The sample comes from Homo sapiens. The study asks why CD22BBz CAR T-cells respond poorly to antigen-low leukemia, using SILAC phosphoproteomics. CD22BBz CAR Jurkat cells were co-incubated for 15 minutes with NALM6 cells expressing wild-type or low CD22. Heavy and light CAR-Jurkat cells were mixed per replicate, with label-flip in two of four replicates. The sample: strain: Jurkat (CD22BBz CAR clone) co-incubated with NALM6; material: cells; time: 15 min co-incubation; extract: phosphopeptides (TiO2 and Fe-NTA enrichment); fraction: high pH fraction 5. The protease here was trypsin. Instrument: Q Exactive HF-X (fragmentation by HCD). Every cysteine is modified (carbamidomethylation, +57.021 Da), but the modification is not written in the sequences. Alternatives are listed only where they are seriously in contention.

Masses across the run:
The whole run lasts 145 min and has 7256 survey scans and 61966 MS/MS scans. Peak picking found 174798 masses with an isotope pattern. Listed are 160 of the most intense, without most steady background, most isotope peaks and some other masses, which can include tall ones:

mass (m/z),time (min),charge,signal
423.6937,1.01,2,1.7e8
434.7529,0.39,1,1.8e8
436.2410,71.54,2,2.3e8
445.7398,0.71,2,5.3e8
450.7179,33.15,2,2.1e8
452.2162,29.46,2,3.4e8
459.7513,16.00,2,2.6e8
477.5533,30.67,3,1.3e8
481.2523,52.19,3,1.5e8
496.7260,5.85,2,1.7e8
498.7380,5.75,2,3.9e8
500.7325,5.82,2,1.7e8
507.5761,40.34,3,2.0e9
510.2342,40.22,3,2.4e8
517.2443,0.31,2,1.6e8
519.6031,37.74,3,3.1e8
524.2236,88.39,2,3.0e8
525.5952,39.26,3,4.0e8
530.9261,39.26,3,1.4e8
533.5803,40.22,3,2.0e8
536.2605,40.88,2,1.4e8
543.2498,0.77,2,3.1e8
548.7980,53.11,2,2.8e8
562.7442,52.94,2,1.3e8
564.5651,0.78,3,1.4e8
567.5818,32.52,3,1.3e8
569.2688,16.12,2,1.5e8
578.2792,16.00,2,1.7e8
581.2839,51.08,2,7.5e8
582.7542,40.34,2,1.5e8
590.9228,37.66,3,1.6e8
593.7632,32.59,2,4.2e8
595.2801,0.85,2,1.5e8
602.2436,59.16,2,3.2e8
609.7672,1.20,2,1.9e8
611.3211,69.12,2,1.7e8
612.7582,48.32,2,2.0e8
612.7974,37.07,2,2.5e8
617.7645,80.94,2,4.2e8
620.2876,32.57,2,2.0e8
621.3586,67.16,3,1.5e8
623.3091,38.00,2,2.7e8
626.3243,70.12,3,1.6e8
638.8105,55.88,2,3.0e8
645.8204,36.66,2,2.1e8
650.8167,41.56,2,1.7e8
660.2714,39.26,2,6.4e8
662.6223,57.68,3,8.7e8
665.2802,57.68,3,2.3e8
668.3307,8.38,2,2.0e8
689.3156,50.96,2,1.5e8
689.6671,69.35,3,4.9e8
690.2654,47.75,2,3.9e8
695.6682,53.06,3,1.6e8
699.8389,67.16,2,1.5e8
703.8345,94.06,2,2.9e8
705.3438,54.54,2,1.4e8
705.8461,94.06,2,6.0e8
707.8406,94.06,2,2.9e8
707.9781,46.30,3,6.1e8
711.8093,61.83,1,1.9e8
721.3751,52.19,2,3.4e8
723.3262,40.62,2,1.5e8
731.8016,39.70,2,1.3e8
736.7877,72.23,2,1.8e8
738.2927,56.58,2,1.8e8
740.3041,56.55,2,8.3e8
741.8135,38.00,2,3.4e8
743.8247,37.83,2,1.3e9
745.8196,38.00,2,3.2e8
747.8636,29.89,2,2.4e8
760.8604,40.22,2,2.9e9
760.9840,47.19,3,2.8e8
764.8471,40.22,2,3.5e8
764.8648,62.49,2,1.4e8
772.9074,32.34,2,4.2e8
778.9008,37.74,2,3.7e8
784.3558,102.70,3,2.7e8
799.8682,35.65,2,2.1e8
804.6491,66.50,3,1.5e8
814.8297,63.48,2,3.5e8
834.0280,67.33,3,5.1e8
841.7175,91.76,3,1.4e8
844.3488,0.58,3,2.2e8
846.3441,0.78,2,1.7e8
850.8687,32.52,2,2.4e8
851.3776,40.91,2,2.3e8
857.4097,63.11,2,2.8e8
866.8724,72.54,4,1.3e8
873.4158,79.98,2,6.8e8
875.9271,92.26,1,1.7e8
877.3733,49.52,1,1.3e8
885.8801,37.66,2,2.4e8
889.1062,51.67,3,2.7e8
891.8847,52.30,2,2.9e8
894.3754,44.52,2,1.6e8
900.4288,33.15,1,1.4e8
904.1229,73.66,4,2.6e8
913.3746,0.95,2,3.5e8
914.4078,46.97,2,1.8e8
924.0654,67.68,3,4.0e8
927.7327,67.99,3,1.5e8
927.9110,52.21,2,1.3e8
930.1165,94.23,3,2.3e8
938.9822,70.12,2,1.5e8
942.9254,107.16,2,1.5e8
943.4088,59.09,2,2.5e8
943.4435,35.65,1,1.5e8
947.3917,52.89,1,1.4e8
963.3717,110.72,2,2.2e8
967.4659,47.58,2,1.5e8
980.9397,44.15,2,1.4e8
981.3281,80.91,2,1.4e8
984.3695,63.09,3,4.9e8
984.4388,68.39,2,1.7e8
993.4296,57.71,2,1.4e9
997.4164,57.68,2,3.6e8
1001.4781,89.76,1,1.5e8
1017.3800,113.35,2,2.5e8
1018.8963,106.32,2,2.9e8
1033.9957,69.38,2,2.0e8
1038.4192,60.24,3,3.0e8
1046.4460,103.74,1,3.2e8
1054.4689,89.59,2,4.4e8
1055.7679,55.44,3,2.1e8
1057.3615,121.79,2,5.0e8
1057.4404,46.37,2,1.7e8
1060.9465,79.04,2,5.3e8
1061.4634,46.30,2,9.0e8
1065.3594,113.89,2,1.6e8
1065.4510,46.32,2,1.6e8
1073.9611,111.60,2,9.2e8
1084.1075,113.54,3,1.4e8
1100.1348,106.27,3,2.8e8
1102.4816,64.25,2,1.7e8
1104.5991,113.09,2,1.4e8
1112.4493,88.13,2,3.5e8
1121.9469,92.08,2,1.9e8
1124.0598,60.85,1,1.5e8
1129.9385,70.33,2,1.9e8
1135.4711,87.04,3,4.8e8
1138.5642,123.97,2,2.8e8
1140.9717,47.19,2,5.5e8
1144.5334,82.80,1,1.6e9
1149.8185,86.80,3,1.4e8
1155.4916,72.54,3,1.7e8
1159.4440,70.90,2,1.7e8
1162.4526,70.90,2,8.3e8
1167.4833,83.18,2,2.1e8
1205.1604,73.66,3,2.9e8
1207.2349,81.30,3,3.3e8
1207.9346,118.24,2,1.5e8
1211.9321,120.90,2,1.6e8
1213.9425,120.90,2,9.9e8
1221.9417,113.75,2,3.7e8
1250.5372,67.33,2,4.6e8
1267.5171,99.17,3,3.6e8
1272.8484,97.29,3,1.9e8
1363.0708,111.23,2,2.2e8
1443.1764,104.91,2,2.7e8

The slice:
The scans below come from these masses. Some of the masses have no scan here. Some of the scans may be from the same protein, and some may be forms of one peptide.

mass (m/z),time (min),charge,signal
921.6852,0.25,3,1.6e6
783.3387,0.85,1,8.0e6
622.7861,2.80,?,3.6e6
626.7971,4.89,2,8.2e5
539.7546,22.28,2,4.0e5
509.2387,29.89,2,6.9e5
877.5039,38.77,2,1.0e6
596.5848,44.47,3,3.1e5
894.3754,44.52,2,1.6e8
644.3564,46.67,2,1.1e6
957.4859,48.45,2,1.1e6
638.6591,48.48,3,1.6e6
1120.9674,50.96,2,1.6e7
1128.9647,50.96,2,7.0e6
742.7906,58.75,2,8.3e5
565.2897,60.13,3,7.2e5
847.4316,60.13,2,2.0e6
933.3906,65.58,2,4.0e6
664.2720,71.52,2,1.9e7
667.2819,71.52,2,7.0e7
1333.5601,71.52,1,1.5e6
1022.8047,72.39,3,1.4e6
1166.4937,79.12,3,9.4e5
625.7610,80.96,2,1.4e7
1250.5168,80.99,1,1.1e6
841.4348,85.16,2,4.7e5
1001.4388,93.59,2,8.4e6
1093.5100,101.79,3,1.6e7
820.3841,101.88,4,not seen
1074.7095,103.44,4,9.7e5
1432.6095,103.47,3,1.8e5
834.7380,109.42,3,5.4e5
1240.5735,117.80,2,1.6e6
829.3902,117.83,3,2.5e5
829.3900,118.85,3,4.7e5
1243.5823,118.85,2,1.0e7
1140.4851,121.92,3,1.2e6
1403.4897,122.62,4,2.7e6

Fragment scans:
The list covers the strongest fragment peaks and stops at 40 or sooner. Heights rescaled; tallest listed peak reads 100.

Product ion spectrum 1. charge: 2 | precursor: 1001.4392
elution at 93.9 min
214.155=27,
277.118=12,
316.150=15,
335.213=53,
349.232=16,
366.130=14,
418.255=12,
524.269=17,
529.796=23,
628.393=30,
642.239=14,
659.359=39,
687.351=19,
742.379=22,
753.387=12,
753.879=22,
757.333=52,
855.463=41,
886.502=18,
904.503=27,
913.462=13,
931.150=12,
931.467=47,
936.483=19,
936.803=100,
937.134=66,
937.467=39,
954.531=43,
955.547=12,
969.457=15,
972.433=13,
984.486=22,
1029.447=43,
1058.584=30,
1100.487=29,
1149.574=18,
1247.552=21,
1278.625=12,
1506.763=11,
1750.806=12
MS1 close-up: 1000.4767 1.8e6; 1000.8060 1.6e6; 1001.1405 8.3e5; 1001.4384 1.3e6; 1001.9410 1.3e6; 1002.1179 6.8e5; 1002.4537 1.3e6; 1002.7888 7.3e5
Interpretation: ISDYFEFAGGSAPGTS[Phospho]PGR[Label:13C(6)] - strong, 85%; or ISDYFEFAGGSAPGT[Phospho]SPGR[Label:13C(6)] - very weak, 5%
The doubt is over which residue is modified.
Peak annotations, taking the likeliest candidate: y3 335.213; y7 757.333; y11-H3PO4 931.467; y11 1029.447; y7-H3PO4 659.359; y12 1100.487; y13 1247.552; y13-H3PO4 1149.574; b3 316.150; int SDY 366.130; y10 972.433; y14-H3PO4 1278.625

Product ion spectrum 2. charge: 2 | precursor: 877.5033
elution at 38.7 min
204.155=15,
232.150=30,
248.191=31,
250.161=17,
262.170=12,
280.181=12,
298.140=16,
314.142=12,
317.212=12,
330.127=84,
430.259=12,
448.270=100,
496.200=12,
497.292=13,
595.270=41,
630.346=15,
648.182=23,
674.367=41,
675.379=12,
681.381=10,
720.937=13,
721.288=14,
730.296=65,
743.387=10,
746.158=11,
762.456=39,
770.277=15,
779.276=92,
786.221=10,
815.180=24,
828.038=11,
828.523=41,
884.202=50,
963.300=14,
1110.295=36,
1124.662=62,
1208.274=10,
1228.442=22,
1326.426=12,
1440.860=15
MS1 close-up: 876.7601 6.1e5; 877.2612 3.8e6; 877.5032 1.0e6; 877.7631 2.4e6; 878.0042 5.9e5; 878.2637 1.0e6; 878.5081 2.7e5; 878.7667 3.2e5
Interpretation: K[Label:2H(4)]T[Phospho]PSK[Label:2H(4)]PPAQLSPSVPK[Label:2H(4)] - weak, 40%
Peak annotations: y11 1124.662; parent-H3PO4++ 828.523; y15-H3PO4++ 762.456; y2 248.191; b5 630.346; y14 1440.860; y14++ 720.937; y8++ 430.259; b2 314.142; int PSK[Label:2H(4)] 317.212

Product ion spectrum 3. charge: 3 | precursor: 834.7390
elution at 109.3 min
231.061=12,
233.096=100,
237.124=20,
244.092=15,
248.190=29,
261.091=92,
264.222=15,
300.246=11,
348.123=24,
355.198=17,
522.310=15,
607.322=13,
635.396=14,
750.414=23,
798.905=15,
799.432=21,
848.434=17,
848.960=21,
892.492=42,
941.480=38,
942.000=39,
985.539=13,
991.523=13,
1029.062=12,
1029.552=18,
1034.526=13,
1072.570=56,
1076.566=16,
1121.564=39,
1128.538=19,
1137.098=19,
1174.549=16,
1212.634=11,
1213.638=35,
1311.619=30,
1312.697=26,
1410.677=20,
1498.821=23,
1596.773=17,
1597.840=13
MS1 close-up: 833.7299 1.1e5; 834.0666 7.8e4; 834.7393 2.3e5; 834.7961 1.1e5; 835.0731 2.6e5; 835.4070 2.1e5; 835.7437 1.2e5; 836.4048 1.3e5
Interpretation: MESSSVSVVSVVHDTSTELLS[Phospho]PK[Label:2H(4)] - weak, 55%; or MESSSVSVVSVVHDTS[Phospho]TELLSPK[Label:2H(4)] - very weak, 30%; or MESSSVSVVSVVHDTST[Phospho]ELLSPK[Label:2H(4)] - very weak, 10%; or MESSSVSVVSVVHDT[Phospho]STELLSPK[Label:2H(4)] - very weak, 5%
The doubt is over which residue is modified.
Peak annotations, taking the likeliest candidate: a2 233.096; b2 261.091; y21-H3PO4++ 1072.570; y17-H3PO4++ 892.492; y21++ 1121.564; y17++ 941.480; y11-H3PO4 1213.638; y11 1311.619; y2 248.190; y12-H3PO4 1312.697; b3 348.123; y14-H3PO4 1498.821; y15-H3PO4++ 799.432; y16-H3PO4++ 848.960; y12 1410.677; y22-H3PO4++ 1137.098; y14 1596.773; y15++ 848.434; y10-H3PO4 1076.566; y10 1174.549; y14++ 798.905; y19-H3PO4++ 985.539; y19++ 1034.526; y11-H3PO4++ 607.322; y20-H3PO4++ 1029.062

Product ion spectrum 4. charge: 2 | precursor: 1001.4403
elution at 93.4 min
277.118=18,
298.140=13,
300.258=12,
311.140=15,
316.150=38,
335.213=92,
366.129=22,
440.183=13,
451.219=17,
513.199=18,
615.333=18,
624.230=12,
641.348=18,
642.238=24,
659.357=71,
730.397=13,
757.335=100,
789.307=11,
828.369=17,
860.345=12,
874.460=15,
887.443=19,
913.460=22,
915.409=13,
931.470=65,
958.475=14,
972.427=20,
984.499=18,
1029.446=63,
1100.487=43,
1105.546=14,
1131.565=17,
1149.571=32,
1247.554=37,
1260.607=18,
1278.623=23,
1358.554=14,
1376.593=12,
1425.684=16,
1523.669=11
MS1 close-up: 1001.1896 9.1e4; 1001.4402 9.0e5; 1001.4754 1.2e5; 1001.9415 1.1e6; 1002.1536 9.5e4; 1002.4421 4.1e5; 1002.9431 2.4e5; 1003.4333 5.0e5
Same precursor as scan 1 and at about the same time. The peaks in common include that scan's b3, y3, y7, y10, y11, y12 and y13.
Interpretation: ISDYFEFAGGSAPGTS[Phospho]PGR[Label:13C(6)] - strong, 95%; or ISDYFEFAGGSAPGT[Phospho]SPGR[Label:13C(6)] - very weak, 5%
The doubt is over which residue is modified.
Peak annotations, taking the likeliest candidate: y7 757.335; y3 335.213; y7-H3PO4 659.357; y11-H3PO4 931.470; y11 1029.446; y12 1100.487; b3 316.150; y13 1247.554; y13-H3PO4 1149.571; y14-H3PO4 1278.623; int SDY 366.129; y10 972.427; int SDYF 513.199; int FE 277.118; y8 828.369; y15-H3PO4 1425.684; int YF 311.140; y10-H3PO4 874.460; b3-H2O 298.140; y8-H3PO4 730.397; int YFE 440.183; y9 915.409; y14 1376.593; y15 1523.669

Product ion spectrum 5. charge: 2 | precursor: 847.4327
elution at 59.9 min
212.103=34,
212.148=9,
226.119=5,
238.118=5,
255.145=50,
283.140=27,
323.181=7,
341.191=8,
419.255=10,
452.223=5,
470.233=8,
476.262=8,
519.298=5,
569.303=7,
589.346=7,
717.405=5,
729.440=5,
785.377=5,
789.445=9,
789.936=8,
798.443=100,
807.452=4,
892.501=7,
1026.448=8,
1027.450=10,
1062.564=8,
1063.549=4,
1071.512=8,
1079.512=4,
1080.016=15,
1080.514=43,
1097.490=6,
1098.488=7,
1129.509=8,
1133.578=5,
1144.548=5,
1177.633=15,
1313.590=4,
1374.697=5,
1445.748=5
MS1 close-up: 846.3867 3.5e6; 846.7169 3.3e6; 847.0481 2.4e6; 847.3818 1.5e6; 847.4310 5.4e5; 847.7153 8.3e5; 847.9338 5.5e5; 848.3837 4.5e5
Interpretation: R[Label:13C(6)]VEQPLYGLDGS[Phospho]AAK[Label:2H(4)] - strong, 85%
Peak annotations: parent-H3PO4++ 798.443; b10 1177.633; y5-H3PO4 419.255; b7 892.501; b4 519.298; b14-H3PO4 1445.748; b13-H3PO4 1374.697; b6 729.440

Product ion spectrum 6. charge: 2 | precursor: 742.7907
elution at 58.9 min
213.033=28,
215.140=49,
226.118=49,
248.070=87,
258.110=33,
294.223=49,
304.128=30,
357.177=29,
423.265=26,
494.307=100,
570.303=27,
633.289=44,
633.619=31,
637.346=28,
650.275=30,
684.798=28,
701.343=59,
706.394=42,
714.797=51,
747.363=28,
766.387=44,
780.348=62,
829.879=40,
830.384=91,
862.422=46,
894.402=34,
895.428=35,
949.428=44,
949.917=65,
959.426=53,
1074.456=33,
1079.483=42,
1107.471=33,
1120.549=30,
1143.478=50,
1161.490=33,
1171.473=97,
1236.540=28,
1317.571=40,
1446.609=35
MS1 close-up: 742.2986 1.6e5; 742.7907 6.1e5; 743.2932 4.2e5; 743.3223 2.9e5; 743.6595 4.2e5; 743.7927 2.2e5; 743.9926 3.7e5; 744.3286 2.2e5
Interpretation: GS[Phospho]VSDEEMM[Oxidation]ELR[Label:13C(6)] - moderate, 70%; or GSVS[Phospho]DEEMM[Oxidation]ELR[Label:13C(6)] - very weak, 30%
The doubt is over which residue is modified.
Peak annotations, taking the likeliest candidate: y6 830.384; y5 701.343; y7 959.426; y9-H2O 1143.478; b3-H3PO4 226.118; y2 294.223; y6-CH4SO 766.387; y7-CH4SO 895.428; y9 1161.490; y8 1074.456; y5-CH4SO 637.346; y4 570.303; y3 423.265

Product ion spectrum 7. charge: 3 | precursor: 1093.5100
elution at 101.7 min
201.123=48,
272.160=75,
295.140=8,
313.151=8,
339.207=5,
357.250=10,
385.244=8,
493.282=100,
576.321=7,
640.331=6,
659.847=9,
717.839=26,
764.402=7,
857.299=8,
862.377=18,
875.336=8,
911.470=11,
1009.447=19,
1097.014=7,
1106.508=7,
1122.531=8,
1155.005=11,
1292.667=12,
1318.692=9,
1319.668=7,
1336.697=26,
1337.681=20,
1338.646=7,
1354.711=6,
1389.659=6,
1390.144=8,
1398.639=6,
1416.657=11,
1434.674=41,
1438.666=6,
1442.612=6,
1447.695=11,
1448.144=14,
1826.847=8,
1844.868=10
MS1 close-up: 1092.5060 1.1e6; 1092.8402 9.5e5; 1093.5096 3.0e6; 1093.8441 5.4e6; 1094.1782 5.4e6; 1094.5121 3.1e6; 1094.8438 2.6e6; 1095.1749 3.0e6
Interpretation: TVAISDAAQLPHDYCTTPGGTLFSTT[Phospho]PGGTR[Label:13C(6)] - moderate, 80%; or TVAISDAAQLPHDYCTTPGGTLFS[Phospho]TTPGGTR[Label:13C(6)] - very weak, 5%
The doubt is over which residue is modified.
Peak annotations, taking the likeliest candidate: y5 493.282; b3 272.160; b2 201.123; y14 1434.674; y14++ 717.839; y14-H3PO4 1336.697; y9 1009.447; y8 862.377; y14-H2O 1416.657; y9-H3PO4 911.470; y21++ 1155.005; a4 357.250; b4 385.244; int TPGG 313.151; b17-H2O 1826.847; y10 1122.531; y8-H3PO4 764.402; y6-H3PO4 576.321; b13 1319.668; b7-H2O 640.331; y3 339.207

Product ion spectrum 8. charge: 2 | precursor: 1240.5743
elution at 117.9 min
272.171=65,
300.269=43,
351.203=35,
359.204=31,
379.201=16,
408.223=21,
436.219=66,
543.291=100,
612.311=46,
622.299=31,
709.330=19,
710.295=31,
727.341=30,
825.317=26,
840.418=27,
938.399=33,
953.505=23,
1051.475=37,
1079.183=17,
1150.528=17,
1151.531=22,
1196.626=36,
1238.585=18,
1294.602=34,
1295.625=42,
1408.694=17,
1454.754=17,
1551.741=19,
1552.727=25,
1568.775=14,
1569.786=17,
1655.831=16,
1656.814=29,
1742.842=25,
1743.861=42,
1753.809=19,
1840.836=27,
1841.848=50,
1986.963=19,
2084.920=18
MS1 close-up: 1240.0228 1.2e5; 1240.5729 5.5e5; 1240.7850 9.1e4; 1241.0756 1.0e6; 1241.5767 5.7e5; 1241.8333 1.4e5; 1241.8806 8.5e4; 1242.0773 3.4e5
Interpretation: EGPLGWSSDGSLGSVLLDS[Phospho]PSSPR - strong, 95%
Peak annotations: y5 543.291; b5-H2O 436.219; y2 272.171; y18 13C 1841.848; y6-H3PO4 612.311; y9 1051.475; y12-H3PO4 1196.626; y12 1294.602; y8 938.399; y6 710.295; y3 359.204; b6-H2O 622.299; b7 727.341; y8-H3PO4 840.418; y18 1840.836; y7 825.317; y18-H3PO4 1742.842; y9-H3PO4 953.505; b7-H2O 709.330; y17 1753.809; y15 1551.741; y16-H3PO4 13C 1569.786; b17 1655.831; b4-H2O 379.201; y16-H3PO4 1568.775

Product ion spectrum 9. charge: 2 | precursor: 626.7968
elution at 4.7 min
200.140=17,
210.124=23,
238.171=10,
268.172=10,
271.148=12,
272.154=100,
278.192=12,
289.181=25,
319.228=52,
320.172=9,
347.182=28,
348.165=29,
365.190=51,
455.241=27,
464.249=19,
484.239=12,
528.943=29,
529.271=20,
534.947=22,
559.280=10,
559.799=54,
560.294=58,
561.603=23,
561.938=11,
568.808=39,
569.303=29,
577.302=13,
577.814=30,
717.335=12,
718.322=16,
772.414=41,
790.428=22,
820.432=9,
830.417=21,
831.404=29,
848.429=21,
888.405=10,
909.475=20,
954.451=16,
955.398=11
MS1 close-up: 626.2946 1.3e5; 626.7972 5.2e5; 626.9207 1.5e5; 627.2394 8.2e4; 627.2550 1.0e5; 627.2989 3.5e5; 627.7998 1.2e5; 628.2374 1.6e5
Interpretation: QVHPDTGIS[Phospho]SK[Label:2H(4)] - weak, 55%; or QVHPDTGISS[Phospho]K[Label:2H(4)] - very weak, 15%
The doubt is over which residue is modified.
Peak annotations, taking the likeliest candidate: b3 365.190; parent-H3PO4++ 577.814; b8-NH3 831.404; b3-NH3 348.165; b3-H2O 347.182; b2-H2O 210.124; y8-H3PO4 790.428; b8 848.429; b8-H2O 830.417; y9-H3PO4++ 464.249; a2 200.140; b7-NH3 718.322; b7-H2O 717.335; int PDTGI 484.239; y2 238.171; y8 888.405; a8 820.432

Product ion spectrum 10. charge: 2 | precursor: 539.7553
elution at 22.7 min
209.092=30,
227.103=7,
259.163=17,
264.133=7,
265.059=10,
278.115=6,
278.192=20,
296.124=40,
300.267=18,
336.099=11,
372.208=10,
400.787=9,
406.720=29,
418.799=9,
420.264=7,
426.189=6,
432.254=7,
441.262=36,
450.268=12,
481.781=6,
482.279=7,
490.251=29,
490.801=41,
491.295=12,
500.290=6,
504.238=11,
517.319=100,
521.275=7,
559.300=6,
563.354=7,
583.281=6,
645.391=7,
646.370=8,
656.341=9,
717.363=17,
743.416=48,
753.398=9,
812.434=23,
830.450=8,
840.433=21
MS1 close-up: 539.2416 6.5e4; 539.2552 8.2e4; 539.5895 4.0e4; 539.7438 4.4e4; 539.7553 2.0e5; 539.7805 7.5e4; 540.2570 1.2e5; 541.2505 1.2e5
Interpretation: APS[Phospho]PEPAAPR[Label:13C(6)] - very strong, 99%
Peak annotations: y5 517.319; y7 743.416; int PE-H2O 209.092; y8-H3PO4++ 406.720; y8-H3PO4 812.434; y2 278.192; y5++ 259.163; y9++ 504.238; b3 336.099; y7++ 372.208; int PS[Phospho] 265.059; y6 646.370; int PE 227.103; y4 420.264; y5-NH3 500.290

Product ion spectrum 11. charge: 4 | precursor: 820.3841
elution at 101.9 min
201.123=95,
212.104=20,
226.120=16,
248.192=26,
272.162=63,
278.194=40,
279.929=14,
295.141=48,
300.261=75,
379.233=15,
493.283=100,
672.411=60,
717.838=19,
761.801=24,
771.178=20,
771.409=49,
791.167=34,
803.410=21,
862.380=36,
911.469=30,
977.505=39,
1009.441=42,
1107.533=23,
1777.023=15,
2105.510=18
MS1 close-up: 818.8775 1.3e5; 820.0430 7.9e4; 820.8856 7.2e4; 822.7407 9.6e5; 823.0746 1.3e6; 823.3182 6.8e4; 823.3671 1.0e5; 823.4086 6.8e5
Interpretation: TVAISDAAQLPHDYCTTPGGTLFSTT[Phospho]PGGTR[Label:13C(6)] - very weak, 30%; or TVAISDAAQLPHDYCTTPGGTLFS[Phospho]TTPGGTR[Label:13C(6)] - very weak, 20%; or TVAISDAAQLPHDYCTTPGGTLFST[Phospho]TPGGTR[Label:13C(6)] - very weak, 10%
The doubt is over which residue is modified.
Peak annotations, taking the likeliest candidate: y5 493.283; b2 201.123; b3 272.162; y9 1009.441; y8 862.380; y9-H3PO4 911.469; int PGG 212.104; y14++ 717.838

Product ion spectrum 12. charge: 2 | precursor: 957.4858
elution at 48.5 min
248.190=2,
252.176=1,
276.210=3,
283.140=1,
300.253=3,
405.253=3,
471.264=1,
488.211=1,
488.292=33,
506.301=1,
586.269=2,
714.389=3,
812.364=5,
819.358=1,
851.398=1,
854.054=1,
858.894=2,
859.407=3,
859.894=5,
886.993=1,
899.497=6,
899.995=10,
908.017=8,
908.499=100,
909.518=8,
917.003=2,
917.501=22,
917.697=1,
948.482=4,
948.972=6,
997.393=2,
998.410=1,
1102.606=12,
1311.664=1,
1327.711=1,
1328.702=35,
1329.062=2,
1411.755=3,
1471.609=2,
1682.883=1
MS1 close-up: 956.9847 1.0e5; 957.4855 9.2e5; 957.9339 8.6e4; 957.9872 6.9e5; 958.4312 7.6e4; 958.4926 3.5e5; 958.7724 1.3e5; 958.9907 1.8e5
Interpretation: R[Label:13C(6)]LET[Phospho]PEPGQQGLQAAAR[Label:13C(6)] - moderate, 80%
Peak annotations: parent-H3PO4++ 908.499; y13 1328.702; b4-H3PO4 488.292; y11 1102.606; parent-NH3++ 948.972; b6 812.364; parent-H2O++ 948.482; b3 405.253; b6-H3PO4 714.389; b2 276.210; b4 586.269; int PGQ 283.140; y13-NH3 1311.664; y2 252.176

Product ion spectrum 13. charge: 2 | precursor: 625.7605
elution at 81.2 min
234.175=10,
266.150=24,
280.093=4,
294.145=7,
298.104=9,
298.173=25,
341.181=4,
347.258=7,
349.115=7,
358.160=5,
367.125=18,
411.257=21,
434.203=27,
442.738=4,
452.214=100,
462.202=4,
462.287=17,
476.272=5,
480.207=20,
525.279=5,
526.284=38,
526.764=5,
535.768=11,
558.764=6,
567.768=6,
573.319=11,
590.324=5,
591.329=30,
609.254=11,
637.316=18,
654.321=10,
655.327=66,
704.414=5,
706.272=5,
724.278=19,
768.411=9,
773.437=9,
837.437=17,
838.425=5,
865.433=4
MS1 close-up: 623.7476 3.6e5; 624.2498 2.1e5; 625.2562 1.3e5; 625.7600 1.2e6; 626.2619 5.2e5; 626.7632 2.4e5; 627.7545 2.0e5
Interpretation: EGES[Phospho]LEDLM[Oxidation]K[Label:2H(4)] - very strong, 99%
Peak annotations: y5 655.327; y4 526.284; y5-CH4SO 591.329; y2 298.173; y3 411.257; y5-H2O 637.316; y7-H3PO4 837.437; y4-CH4SO 462.287; y2-CH4SO 234.175; y6 768.411; b3-H2O 298.104; y3-CH4SO 347.258; y6-CH4SO 704.414; int LED 358.160

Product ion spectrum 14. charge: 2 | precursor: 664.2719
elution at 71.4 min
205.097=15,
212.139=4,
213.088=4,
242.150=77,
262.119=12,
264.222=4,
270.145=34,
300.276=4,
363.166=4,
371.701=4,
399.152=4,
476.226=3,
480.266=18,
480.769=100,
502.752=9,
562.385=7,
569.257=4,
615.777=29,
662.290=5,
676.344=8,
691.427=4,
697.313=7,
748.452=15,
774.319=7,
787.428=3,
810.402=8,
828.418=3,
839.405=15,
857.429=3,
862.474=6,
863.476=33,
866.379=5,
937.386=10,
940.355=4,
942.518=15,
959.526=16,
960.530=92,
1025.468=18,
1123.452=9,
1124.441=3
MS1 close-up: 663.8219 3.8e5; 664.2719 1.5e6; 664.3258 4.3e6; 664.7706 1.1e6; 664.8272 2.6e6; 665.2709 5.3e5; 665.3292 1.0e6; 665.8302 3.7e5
Interpretation: GFGEYSRS[Phospho]PTF - strong, 85%; or GFGEYS[Phospho]RSPTF - very weak, 10%
The doubt is over which residue is modified.
Peak annotations, taking the likeliest candidate: y9-H3PO4 1025.468; b2 205.097; y7-H3PO4 839.405; b3 262.119; y7 937.386; y9 1123.452; y6-H3PO4 676.344; y6 774.319; b8-H3PO4 866.379

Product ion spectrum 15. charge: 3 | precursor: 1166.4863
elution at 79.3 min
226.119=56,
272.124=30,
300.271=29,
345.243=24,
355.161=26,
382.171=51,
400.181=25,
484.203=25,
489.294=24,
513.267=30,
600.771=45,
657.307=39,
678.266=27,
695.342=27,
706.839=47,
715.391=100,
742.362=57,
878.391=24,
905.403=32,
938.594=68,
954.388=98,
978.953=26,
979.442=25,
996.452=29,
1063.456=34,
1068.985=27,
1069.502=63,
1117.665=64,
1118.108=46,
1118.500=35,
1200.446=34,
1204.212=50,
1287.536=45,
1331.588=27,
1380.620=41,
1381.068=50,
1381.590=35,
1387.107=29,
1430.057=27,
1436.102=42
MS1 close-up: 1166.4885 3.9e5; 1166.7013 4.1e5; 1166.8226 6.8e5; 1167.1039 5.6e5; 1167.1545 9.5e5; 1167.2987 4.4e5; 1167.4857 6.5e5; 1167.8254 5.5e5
Interpretation: not identified

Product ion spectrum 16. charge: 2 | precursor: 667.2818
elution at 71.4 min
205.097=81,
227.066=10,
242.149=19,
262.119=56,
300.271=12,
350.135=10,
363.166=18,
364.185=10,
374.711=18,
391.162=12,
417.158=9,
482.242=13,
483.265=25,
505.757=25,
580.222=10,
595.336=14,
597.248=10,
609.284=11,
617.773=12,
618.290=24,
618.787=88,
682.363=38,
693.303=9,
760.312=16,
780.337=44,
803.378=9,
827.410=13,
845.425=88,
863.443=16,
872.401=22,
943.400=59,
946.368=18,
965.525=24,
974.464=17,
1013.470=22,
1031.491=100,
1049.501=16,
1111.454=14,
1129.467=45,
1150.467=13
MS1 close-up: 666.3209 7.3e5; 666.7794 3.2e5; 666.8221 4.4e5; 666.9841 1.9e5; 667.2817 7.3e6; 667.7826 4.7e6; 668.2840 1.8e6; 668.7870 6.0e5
Compared with scan 14, this peptide measures about 6.02 Da heavier. The peaks in common include that scan's b2 and b3. Moved by the same mass: scan 14's y6 to 780.337, y7 to 943.400, y9 to 1129.467.
Interpretation: GFGEYSR[Label:13C(6)]S[Phospho]PTF - very strong, 99%
Peak annotations: y9-H3PO4 1031.491; y7-H3PO4 845.425; b2 205.097; y7 943.400; b3 262.119; y9 1129.467; y6 780.337; y6-H3PO4 682.363; parent-H3PO4++ 618.290; b8-H3PO4 872.401; a4 363.166; y8-H3PO4 974.464; y9-H2O 1111.454; b10-H2O 1150.467; b4 391.162; y3 364.185; int YSR[Label:13C(6)]S[Phospho] 580.222; int GEY 350.135; b7 803.378; y5 693.303; int SR[Label:13C(6)]S[Phospho] 417.158

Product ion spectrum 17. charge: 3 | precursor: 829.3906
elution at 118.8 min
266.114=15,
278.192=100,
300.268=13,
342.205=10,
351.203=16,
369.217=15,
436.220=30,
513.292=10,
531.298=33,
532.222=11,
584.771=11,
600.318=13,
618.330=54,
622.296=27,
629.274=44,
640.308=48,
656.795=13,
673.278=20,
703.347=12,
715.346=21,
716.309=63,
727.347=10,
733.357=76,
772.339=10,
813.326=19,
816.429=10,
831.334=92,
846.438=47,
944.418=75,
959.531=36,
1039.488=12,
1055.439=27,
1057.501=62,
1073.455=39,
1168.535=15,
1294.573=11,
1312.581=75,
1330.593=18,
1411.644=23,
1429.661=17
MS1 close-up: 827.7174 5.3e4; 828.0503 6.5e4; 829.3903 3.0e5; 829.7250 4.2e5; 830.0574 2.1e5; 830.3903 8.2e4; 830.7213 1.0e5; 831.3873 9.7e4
Compared with scan 8, this peptide measures about 6.02 Da heavier. Recurring here: scan 8's b7. Shifted by that mass: scan 8's y2 to 278.192, y6 to 716.309, y7 to 831.334, y8 to 944.418, y9 to 1057.501.
Interpretation: EGPLGWSSDGSLGSVLLDSPSS[Phospho]PR[Label:13C(6)] - strong, 85%; or EGPLGWSSDGSLGSVLLDSPS[Phospho]SPR[Label:13C(6)] - very weak, 10%
The doubt is over which residue is modified.
Peak annotations, taking the likeliest candidate: y2 278.192; y7 831.334; y7-H3PO4 733.357; b14-H2O 1312.581; y8 944.418; y6 716.309; y9 1057.501; y6-H3PO4 618.330; b6 640.308; y8-H3PO4 846.438; y5 629.274; b11 1073.455; y9-H3PO4 959.531; y5-H3PO4 531.298; b5-H2O 436.220; b11-H2O 1055.439; b15-H2O 1411.644; y7-H2O 813.326; b14 1330.593; b15 1429.661; b3-H2O 266.114; b12-H2O 1168.535; y9-H2O 1039.488; y4 532.222; b7 727.347; int LLD 342.205

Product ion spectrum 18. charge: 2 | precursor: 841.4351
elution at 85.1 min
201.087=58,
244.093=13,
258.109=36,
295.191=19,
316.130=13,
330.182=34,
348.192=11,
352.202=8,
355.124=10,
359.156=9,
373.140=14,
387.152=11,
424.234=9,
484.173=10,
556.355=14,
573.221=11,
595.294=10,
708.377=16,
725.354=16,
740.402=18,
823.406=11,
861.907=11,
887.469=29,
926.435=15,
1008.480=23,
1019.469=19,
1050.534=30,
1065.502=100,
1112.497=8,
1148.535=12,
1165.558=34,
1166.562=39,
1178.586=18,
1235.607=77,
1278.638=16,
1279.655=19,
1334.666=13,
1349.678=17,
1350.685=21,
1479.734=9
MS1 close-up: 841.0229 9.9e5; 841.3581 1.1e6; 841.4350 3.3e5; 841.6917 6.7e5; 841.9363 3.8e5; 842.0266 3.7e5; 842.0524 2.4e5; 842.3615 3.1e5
Interpretation: FSLVGIGGQDLNEGNR[Label:13C(6)] - very strong, 99%
Peak annotations: y10 1065.502; y12 1235.607; b3-H2O 330.182; y9 1008.480; y11 1178.586; y6 708.377; y13 1334.666; b3 348.192; y7 823.406; y5 595.294; y3 352.202

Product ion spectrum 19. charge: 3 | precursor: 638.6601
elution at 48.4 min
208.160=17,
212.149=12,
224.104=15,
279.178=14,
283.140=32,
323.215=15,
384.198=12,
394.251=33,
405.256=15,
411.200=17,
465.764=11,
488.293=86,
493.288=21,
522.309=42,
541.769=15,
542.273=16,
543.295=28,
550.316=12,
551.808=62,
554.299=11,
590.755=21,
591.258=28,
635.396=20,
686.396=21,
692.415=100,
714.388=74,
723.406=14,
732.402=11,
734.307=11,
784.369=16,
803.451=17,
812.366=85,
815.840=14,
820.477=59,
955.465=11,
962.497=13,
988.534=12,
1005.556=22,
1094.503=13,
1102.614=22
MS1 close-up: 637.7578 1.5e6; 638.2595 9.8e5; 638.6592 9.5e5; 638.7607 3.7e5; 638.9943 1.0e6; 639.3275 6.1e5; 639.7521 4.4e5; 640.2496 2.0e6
Interpretation: R[Label:13C(6)]LET[Phospho]PEPGQQGLQAAAR[Label:13C(6)] - very strong, 99%
Peak annotations: y7 692.415; b4-H3PO4 488.293; b6 812.366; b6-H3PO4 714.388; y11++ 551.808; y8 820.477; y5 522.309; y4 394.251; int PGQ 283.140; y11-NH3++ 543.295; y11 1102.614; y10 1005.556; y6 635.396; y8-NH3 803.451; int PGQQ 411.200; a6 784.369; b3 405.256; y3 323.215; b9 1094.503; y10-NH3 988.534

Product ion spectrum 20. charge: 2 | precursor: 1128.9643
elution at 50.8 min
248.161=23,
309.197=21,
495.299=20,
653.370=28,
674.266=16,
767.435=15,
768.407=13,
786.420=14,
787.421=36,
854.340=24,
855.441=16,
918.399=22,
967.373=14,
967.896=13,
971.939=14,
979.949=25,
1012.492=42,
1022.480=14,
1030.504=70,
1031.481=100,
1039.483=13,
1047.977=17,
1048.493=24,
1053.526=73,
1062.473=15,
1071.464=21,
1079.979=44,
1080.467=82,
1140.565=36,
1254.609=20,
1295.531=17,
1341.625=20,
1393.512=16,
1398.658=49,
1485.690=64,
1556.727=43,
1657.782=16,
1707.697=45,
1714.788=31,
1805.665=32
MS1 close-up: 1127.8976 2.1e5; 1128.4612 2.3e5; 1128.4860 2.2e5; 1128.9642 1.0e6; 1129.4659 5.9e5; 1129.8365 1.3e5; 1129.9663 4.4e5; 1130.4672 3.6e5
Interpretation: MS[Phospho]PM[Oxidation]GTASGSNSPTSDSASVQR[Label:13C(6)] - moderate, 75%; or M[Oxidation]S[Phospho]PMGTASGSNSPTSDSASVQR[Label:13C(6)] - very weak, 20%
The doubt is over which residue is modified.
Peak annotations, taking the likeliest candidate: y10 1053.526; y15 1485.690; y14 1398.658; parent-H3PO4++ 1079.979; y16 1556.727; y11 1140.565; y18 1714.788; y6 653.370; y20++ 979.949; y2 309.197; y4 495.299; y12 1254.609; y13 1341.625; b7-H3PO4 674.266; y8 855.441; y17 1657.782; y7 768.407

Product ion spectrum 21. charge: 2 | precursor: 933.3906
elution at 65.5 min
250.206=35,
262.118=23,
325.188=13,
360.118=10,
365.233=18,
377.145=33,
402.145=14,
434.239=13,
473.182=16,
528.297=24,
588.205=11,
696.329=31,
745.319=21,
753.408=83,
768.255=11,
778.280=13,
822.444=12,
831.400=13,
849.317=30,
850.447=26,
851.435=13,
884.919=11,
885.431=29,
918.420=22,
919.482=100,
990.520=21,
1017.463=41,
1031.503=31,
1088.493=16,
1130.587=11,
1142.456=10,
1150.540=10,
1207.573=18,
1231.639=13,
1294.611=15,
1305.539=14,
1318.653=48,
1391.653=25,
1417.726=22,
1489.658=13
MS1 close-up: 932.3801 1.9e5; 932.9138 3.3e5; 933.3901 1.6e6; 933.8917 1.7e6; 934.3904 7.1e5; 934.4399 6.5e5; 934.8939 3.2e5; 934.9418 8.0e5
Interpretation: FNDPSGCAPS[Phospho]PGAYDVK[Label:2H(4)] - very strong, 99%
Peak annotations: y9-H3PO4 919.482; y7 753.408; y9 1017.463; y2 250.206; b3 377.145; y14-H3PO4++ 696.329; b8 849.317; y14-H3PO4 1391.653; y4 528.297; b2 262.118; y10-H3PO4 990.520; y14++ 745.319; y12-H3PO4 1207.573; y3 365.233; y10 1088.493; int PSGCA 473.182; y13-H3PO4 1294.611; int PSGC 402.145; y12 1305.539; b7 778.280; b3-NH3 360.118; y11-H3PO4 1150.540

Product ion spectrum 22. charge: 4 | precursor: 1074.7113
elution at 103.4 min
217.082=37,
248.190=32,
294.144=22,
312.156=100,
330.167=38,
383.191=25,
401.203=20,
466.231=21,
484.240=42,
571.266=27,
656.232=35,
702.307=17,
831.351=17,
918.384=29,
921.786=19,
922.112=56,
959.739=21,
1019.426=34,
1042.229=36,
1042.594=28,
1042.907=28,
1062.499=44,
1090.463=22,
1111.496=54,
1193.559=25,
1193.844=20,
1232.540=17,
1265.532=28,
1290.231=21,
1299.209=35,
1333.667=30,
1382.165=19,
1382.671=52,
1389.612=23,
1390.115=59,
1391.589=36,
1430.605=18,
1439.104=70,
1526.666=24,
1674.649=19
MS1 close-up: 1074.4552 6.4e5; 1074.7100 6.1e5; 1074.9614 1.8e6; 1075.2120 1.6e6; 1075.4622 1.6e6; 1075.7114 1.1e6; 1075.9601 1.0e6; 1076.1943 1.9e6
Interpretation: ESLATSEMSAFHQPGPCEDPSCLTHGDYYDNLSLAS[Phospho]PK[Label:2H(4)] - very weak, 35%; or ESLATSEMSAFHQPGPCEDPSCLTHGDYYDNLS[Phospho]LASPK[Label:2H(4)] - very weak, 10%; or ESLATSEMSAFHQPGPCEDPSCLTHGDYY[Phospho]DNLSLASPK[Label:2H(4)] - very weak, 10%
The doubt is over which residue is modified.
Peak annotations, taking the likeliest candidate: b3-H2O 312.156; y25++ 1439.104; y25-H3PO4++ 1390.115; y19++ 1111.496; y19-H3PO4++ 1062.499; b5-H2O 484.240; b3 330.167; b2 217.082; y34+++ 1299.209; int PGPCED 656.232; y2 248.190; b9-H2O 918.384; y33+++ 1265.532; b6-H2O 571.266; b4-H2O 383.191; y13 1526.666; y37+++ 1389.612; y25+++ 959.739; b4 401.203; y25-NH3++ 1430.605; b8-H2O 831.351

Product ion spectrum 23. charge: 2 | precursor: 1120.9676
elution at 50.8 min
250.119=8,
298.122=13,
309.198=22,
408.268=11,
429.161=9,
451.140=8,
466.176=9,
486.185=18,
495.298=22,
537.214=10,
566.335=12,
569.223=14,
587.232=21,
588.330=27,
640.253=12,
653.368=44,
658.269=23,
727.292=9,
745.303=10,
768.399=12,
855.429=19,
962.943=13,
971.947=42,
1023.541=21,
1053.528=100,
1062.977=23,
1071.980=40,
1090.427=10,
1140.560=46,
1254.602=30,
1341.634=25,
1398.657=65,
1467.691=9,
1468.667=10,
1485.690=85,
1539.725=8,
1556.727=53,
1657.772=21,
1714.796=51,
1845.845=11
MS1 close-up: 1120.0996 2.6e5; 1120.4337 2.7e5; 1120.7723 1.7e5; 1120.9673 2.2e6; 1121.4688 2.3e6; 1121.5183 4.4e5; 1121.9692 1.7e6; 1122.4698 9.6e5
Interpretation: MS[Phospho]PMGTASGSNSPTSDSASVQR[Label:13C(6)] - very strong, 99%
Peak annotations: y10 1053.528; y15 1485.690; y14 1398.657; y16 1556.727; y18 1714.796; y11 1140.560; y6 653.368; y20++ 971.947; parent-H3PO4++ 1071.980; y12 1254.602; y13 1341.634; b7-H3PO4 658.269; y4 495.298; y2 309.198; b6-H3PO4 587.232; y17 1657.772; y8 855.429; b5-H3PO4 486.185; b3-H3PO4 298.122; y20-H2O++ 962.943; y5 566.335; y7 768.399; y19 1845.845; y3 408.268; b12-H3PO4 1090.427; y15-NH3 1468.667; b8-H3PO4 745.303; b4-H3PO4 429.161; y15-H2O 1467.691

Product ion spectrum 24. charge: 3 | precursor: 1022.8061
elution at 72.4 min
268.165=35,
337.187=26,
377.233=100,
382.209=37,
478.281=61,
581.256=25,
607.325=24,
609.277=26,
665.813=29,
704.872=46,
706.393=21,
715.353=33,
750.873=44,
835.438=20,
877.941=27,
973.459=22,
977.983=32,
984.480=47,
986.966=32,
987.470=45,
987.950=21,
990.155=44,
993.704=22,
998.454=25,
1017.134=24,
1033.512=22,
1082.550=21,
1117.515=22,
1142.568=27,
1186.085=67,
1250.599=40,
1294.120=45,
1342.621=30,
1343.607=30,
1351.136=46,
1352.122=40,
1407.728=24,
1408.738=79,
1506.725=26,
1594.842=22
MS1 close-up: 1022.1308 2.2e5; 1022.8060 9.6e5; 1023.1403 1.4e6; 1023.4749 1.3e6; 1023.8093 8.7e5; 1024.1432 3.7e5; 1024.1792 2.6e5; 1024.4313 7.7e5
Interpretation: GPLNSESSNQSLCSVGSLS[Phospho]DK[Label:2H(4)]EVETPEK[Label:2H(4)] - weak, 60%; or GPLNSESSNQSLCSVGS[Phospho]LSDK[Label:2H(4)]EVETPEK[Label:2H(4)] - very weak, 35%
The doubt is over which residue is modified.
Peak annotations, taking the likeliest candidate: y3 377.233; y13-H3PO4 1408.738; y22-H3PO4++ 1186.085; y4 478.281; y13-H3PO4++ 704.872; y25-H3PO4++ 1351.136; y24-H3PO4++ 1294.120; parent-H3PO4+++ 990.155; y23-H3PO4++ 1250.599; b4 382.209; b3 268.165; y16-H3PO4++ 877.941; y21-H3PO4++ 1142.568; y13 1506.725; b6-NH3 581.256; y5 607.325; parent-NH3+++ 1017.134; y15-H3PO4 1594.842; y6 706.393; y7 835.438

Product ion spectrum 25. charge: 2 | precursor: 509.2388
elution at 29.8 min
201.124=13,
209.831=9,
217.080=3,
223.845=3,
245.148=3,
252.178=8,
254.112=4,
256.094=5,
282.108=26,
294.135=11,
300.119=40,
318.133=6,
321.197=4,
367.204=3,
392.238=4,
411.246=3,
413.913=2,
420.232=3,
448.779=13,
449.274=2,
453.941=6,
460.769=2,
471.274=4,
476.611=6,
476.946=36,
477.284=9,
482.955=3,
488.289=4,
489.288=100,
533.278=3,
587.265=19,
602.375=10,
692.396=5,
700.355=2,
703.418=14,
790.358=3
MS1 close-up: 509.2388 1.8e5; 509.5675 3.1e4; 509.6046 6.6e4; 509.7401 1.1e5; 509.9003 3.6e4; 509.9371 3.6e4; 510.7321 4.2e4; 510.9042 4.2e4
Interpretation: DTTLPAS[Phospho]AR[Label:13C(6)] - very strong, 99%
Peak annotations: y5-H3PO4 489.288; b3-H2O 300.119; y5 587.265; y7-H3PO4 703.418; y5++ 294.135; y6-H3PO4 602.375; y2 252.178; b3 318.133; y4-H3PO4 392.238; y3-H3PO4 321.197; y5-H3PO4++ 245.148; b2 217.080; y6 700.355

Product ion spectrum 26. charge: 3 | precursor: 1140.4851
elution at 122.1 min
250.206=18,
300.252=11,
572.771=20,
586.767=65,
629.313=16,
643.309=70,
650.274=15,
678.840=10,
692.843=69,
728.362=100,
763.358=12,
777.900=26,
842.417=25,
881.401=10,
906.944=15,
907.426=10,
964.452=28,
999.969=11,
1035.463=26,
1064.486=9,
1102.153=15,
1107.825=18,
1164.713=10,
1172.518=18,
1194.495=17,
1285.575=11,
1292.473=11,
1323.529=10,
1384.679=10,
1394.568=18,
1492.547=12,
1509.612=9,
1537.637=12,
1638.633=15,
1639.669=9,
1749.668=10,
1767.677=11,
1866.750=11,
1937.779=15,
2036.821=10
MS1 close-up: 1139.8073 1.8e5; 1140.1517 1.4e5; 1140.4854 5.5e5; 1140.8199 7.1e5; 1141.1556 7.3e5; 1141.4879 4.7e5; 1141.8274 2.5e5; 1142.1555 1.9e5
Interpretation: LPSQR[Label:13C(6)]YLM[Oxidation]AGPGSSSEEDEASHS[Phospho]GGS[Phospho]GDEAPK[Label:2H(4)] - very weak, 30%; or LPSQR[Label:13C(6)]YLM[Oxidation]AGPGSSSEEDEAS[Phospho]HS[Phospho]GGSGDEAPK[Label:2H(4)] - very weak, 15%; or LPSQR[Label:13C(6)]YLM[Oxidation]AGPGSSSEEDEAS[Phospho]HSGGS[Phospho]GDEAPK[Label:2H(4)] - very weak, 15%
The doubt is over which residue is modified.
Peak annotations, taking the likeliest candidate: b18++ 964.452; b15++ 777.900; b16++ 842.417; parent-H3PO4+++ 1107.825; y14-H3PO4 1394.568; y12-H3PO4 1194.495; b17++ 906.944; y16-H3PO4 1638.633; y14 1492.547; b30-H3PO4++ 1537.637; y12 1292.473; y17-H3PO4 1767.677; y15-H3PO4 1509.612; b20++ 1064.486

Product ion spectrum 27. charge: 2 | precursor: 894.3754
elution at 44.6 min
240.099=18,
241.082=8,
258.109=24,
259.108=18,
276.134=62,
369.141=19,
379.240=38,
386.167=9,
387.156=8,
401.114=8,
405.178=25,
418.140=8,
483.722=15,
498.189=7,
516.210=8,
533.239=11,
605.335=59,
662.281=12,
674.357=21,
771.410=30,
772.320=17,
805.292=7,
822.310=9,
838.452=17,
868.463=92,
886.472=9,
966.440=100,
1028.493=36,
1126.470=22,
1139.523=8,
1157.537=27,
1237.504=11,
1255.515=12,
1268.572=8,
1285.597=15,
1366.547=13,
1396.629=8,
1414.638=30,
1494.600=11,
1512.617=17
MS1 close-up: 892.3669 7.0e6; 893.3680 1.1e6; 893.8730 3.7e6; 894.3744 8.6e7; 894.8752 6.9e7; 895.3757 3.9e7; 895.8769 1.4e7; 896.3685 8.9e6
Interpretation: FQEQECPPS[Phospho]PEPTR[Label:13C(6)] - very strong, 99%
Peak annotations: y8 966.440; y8-H3PO4 868.463; b2 276.134; y5 605.335; y3 379.240; y9-H3PO4 1028.493; y12-H3PO4 1414.638; y7-H3PO4 771.410; y10-H3PO4 1157.537; b3 405.178; int QE 258.109; y9 1126.470; y6-H3PO4 674.357; b2-NH3 259.108; int QE-H2O 240.099; y12 1512.617; y8++ 483.722; y11-H3PO4 1285.597; y11-NH3 1366.547; b5 662.281; y10 1255.515; y10-H2O 1237.504; y12-H2O 1494.600; b4 533.239; b6 822.310; int QEQ 386.167; int QEC 418.140; b4-NH3 516.210; b6-NH3 805.292

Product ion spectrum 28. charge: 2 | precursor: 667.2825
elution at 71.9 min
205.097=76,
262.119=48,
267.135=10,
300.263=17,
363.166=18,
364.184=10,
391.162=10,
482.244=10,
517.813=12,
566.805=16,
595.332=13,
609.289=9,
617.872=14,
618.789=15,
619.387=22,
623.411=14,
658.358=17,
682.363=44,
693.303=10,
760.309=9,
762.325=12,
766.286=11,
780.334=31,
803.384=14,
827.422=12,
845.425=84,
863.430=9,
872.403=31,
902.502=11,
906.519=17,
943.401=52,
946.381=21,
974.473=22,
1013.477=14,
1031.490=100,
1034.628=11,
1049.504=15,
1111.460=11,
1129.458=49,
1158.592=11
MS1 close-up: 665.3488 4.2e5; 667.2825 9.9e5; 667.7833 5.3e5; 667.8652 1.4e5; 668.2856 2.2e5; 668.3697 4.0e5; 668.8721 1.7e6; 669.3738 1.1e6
Same precursor as scan 16 and at about the same time. Shared peaks include scan 16's b3, b4, b7, y3, y5, y6, y7 and y9.
Interpretation: GFGEYSR[Label:13C(6)]S[Phospho]PTF - very strong, 99%
Peak annotations: y9-H3PO4 1031.490; y7-H3PO4 845.425; b2 205.097; y7 943.401; y9 1129.458; b3 262.119; y6-H3PO4 682.363; b8-H3PO4 872.403; y6 780.334; y8-H3PO4 974.473; a4 363.166; b7 803.384; y5-H3PO4 595.332; y6-H2O 762.325; y9-H2O 1111.460; y5 693.303; y3 364.184; b4 391.162; y2 267.135

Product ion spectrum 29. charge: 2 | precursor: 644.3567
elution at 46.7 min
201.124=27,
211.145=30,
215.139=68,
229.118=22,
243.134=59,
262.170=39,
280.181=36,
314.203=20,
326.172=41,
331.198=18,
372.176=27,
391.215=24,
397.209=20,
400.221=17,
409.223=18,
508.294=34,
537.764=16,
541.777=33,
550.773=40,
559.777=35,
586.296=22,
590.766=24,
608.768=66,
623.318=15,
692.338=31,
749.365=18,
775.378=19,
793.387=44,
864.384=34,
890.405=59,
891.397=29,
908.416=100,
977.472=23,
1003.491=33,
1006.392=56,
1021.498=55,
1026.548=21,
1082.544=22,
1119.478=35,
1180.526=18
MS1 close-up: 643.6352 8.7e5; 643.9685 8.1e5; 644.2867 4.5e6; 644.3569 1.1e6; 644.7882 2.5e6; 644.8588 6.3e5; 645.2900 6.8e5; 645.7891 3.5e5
Interpretation: no peptide assigned

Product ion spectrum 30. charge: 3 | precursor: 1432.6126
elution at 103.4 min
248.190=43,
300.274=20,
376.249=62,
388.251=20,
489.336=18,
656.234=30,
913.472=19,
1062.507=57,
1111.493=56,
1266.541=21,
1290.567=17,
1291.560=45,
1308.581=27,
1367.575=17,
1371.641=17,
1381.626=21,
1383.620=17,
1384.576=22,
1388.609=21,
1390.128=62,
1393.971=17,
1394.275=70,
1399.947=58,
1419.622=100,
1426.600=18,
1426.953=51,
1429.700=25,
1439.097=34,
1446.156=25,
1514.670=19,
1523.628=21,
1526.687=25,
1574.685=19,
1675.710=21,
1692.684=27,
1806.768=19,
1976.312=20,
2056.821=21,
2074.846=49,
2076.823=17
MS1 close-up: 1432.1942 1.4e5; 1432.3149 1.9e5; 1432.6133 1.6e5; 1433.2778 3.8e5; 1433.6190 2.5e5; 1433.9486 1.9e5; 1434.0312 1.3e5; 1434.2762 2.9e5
Interpretation: ESLATSEMSAFHQPGPCEDPSCLTHGDYYDNLSLAS[Phospho]PK[Label:2H(4)] - weak, 55%
Peak annotations: b13 1419.622; y25-H3PO4++ 1390.128; parent-H3PO4+++ 1399.947; y19-H3PO4++ 1062.507; y19++ 1111.493; parent-NH3+++ 1426.953; b19 2074.846; b12 1291.560; y2 248.190; y25++ 1439.097; int PGPCED 656.234; y13 1526.687; b19-H2O 2056.821; b23++ 1266.541; y4-H3PO4 388.251; y8 913.472; parent-H2O+++ 1426.600

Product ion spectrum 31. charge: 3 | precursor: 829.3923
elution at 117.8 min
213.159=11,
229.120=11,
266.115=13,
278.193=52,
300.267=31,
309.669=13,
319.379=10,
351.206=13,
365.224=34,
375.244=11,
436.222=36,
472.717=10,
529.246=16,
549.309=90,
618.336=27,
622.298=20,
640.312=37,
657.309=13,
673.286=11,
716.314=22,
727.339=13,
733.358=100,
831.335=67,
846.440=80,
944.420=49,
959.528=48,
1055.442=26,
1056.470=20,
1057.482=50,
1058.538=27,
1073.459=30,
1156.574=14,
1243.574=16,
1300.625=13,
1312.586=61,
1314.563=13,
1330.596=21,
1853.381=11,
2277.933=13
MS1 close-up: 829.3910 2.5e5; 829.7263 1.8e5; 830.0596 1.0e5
The same precursor as scan 17. A modification may sit on another residue here, which would move the fragments between the two sites. The peaks in common include scan 17's b7, b11, b14, y2, y6, y7, y8 and y9.
Interpretation: EGPLGWSSDGSLGSVLLDS[Phospho]PSSPR[Label:13C(6)] - very strong, 99%
Peak annotations: y7-H3PO4 733.358; y5 549.309; y8-H3PO4 846.440; y7 831.335; b14-H2O 1312.586; y2 278.193; y9 1057.482; y8 944.420; y9-H3PO4 959.528; b6 640.312; b5-H2O 436.222; y3 365.224; b11 1073.459; y6-H3PO4 618.336; b11-H2O 1055.442; y6 716.314; b14 1330.596; y11++ 622.298; y9++ 529.246; b13 1243.574; y10 1156.574; y6-H3PO4++ 309.669; b7 727.339; y12 1300.625; b3-H2O 266.115; int VL 213.159; int LD 229.120; y8++ 472.717

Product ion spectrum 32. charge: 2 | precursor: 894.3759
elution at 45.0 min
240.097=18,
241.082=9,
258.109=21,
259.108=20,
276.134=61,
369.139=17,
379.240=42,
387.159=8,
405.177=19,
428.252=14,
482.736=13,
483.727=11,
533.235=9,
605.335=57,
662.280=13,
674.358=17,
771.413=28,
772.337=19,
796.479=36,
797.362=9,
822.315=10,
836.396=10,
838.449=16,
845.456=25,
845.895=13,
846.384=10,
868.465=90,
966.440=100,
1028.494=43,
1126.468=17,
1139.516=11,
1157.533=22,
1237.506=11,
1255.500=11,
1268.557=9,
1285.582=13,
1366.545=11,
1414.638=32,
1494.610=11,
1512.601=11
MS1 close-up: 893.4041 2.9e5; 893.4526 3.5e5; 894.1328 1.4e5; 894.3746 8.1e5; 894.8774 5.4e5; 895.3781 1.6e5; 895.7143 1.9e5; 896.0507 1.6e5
The same precursor as scan 27 and at about the same time. Shared peaks include that scan's b6, y3, y5, y8, y8++, y9, y10 and y12.
Interpretation: FQEQECPPS[Phospho]PEPTR[Label:13C(6)] - very strong, 99%
Peak annotations: y8 966.440; y8-H3PO4 868.465; b2 276.134; y5 605.335; y9-H3PO4 1028.494; y3 379.240; y12-H3PO4 1414.638; y7-H3PO4 771.413; y10-H3PO4 1157.533; int QE 258.109; b2-NH3 259.108; y6 772.337; b3 405.177; int QE-H2O 240.097; y9 1126.468; y6-H3PO4 674.358; b5 662.280; y11-H3PO4 1285.582; y8++ 483.727; y12 1512.601; y11-NH3 1366.545; y12-H2O 1494.610; y10 1255.500; y10-H2O 1237.506; b6 822.315; b4 533.235

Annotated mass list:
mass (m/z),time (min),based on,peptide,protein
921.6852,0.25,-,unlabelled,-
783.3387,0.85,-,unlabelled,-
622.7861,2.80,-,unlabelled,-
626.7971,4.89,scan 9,QVHPDTGIS[Phospho]SK[Label:2H(4)] (uncertain),"H2BC26 (or a close relative), if the peptide is right"
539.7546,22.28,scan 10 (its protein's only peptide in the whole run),APS[Phospho]PEPAAPR[Label:13C(6)],BCL3 (rests on one peptide)
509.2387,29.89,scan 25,DTTLPAS[Phospho]AR[Label:13C(6)],HMMR
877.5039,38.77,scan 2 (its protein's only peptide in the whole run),K[Label:2H(4)]T[Phospho]PSK[Label:2H(4)]PPAQLSPSVPK[Label:2H(4)] (only a guess),"XRCC1, if the peptide is right (rests on one peptide)"
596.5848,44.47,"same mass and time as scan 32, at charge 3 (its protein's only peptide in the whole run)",FQEQECPPS[Phospho]PEPTR[Label:13C(6)],RRAS2 (rests on one peptide)
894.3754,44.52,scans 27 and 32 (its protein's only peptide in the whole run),FQEQECPPS[Phospho]PEPTR[Label:13C(6)],RRAS2 (rests on one peptide)
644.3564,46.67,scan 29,unlabelled,-
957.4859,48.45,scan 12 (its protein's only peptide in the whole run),R[Label:13C(6)]LET[Phospho]PEPGQQGLQAAAR[Label:13C(6)] (uncertain),"PIMREG, if the peptide is right (rests on one peptide)"
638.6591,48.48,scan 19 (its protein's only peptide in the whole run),R[Label:13C(6)]LET[Phospho]PEPGQQGLQAAAR[Label:13C(6)],PIMREG (rests on one peptide)
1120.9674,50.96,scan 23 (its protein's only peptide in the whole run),MS[Phospho]PMGTASGSNSPTSDSASVQR[Label:13C(6)],ZFAND5 (rests on one peptide)
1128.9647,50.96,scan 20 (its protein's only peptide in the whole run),MS[Phospho]PM[Oxidation]GTASGSNSPTSDSASVQR[Label:13C(6)] (site uncertain),ZFAND5 (rests on one peptide)
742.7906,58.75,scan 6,GS[Phospho]VSDEEMM[Oxidation]ELR[Label:13C(6)] (site uncertain),LCP1
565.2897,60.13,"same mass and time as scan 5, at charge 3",R[Label:13C(6)]VEQPLYGLDGS[Phospho]AAK[Label:2H(4)],TLK2
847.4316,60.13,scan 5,R[Label:13C(6)]VEQPLYGLDGS[Phospho]AAK[Label:2H(4)],TLK2
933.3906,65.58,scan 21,FNDPSGCAPS[Phospho]PGAYDVK[Label:2H(4)],HMMR
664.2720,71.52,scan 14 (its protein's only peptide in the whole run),GFGEYSRS[Phospho]PTF (site uncertain),ABRAXAS1 (rests on one peptide)
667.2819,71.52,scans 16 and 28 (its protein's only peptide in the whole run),GFGEYSR[Label:13C(6)]S[Phospho]PTF,ABRAXAS1 (rests on one peptide)
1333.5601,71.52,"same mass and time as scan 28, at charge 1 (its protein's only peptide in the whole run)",GFGEYSR[Label:13C(6)]S[Phospho]PTF,ABRAXAS1 (rests on one peptide)
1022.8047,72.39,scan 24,GPLNSESSNQSLCSVGSLS[Phospho]DK[Label:2H(4)]EVETPEK[Label:2H(4)] (site uncertain),TLK2
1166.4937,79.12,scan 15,unlabelled,-
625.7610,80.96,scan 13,EGES[Phospho]LEDLM[Oxidation]K[Label:2H(4)],LCP1
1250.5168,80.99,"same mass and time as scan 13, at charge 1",EGES[Phospho]LEDLM[Oxidation]K[Label:2H(4)],LCP1
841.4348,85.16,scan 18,FSLVGIGGQDLNEGNR[Label:13C(6)],LCP1
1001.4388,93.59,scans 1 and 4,ISDYFEFAGGSAPGTS[Phospho]PGR[Label:13C(6)] (site uncertain),TLK2
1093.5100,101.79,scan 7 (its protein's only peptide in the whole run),TVAISDAAQLPHDYCTTPGGTLFSTT[Phospho]PGGTR[Label:13C(6)] (site uncertain),EIF4EBP2 (rests on one peptide)
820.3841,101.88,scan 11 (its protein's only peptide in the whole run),TVAISDAAQLPHDYCTTPGGTLFSTT[Phospho]PGGTR[Label:13C(6)] (only a guess),"EIF4EBP2, if the peptide is right (rests on one peptide)"
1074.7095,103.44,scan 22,ESLATSEMSAFHQPGPCEDPSCLTHGDYYDNLSLAS[Phospho]PK[Label:2H(4)] (only a guess),"LIMD1, if the peptide is right"
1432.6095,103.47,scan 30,ESLATSEMSAFHQPGPCEDPSCLTHGDYYDNLSLAS[Phospho]PK[Label:2H(4)] (uncertain),"LIMD1, if the peptide is right"
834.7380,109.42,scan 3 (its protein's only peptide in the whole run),MESSSVSVVSVVHDTSTELLS[Phospho]PK[Label:2H(4)] (site uncertain),ZMYM1 (rests on one peptide)
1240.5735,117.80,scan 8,EGPLGWSSDGSLGSVLLDS[Phospho]PSSPR,LIMD1
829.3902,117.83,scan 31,EGPLGWSSDGSLGSVLLDS[Phospho]PSSPR[Label:13C(6)],LIMD1
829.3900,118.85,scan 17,EGPLGWSSDGSLGSVLLDSPSS[Phospho]PR[Label:13C(6)] (site uncertain),LIMD1
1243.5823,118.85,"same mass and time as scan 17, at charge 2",EGPLGWSSDGSLGSVLLDSPSS[Phospho]PR[Label:13C(6)] (site uncertain),LIMD1
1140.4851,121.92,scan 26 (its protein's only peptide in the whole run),LPSQR[Label:13C(6)]YLM[Oxidation]AGPGSSSEEDEASHS[Phospho]GGS[Phospho]GDEAPK[Label:2H(4)] (only a guess),"XRCC1, if the peptide is right (rests on one peptide)"
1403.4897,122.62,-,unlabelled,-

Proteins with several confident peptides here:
- Scans 1, 4, 5 and 24: 3 peptides of Serine/threonine-protein kinase tousled-like 2 (TLK2, Q86UE8). These scans cover residues 28-55, 84-102 and 123-137 of its 772 residues.
- Scans 6, 13 and 18: 3 peptides of Plastin-2 (LCP1, P13796). These scans cover residues 4-15, 254-263 and 473-488 of its 627 residues.
- Scans 21 and 25: 2 peptides of Hyaluronan mediated motility receptor (HMMR, O75330). These scans cover residues 11-27 and 59-67 of its 724 residues.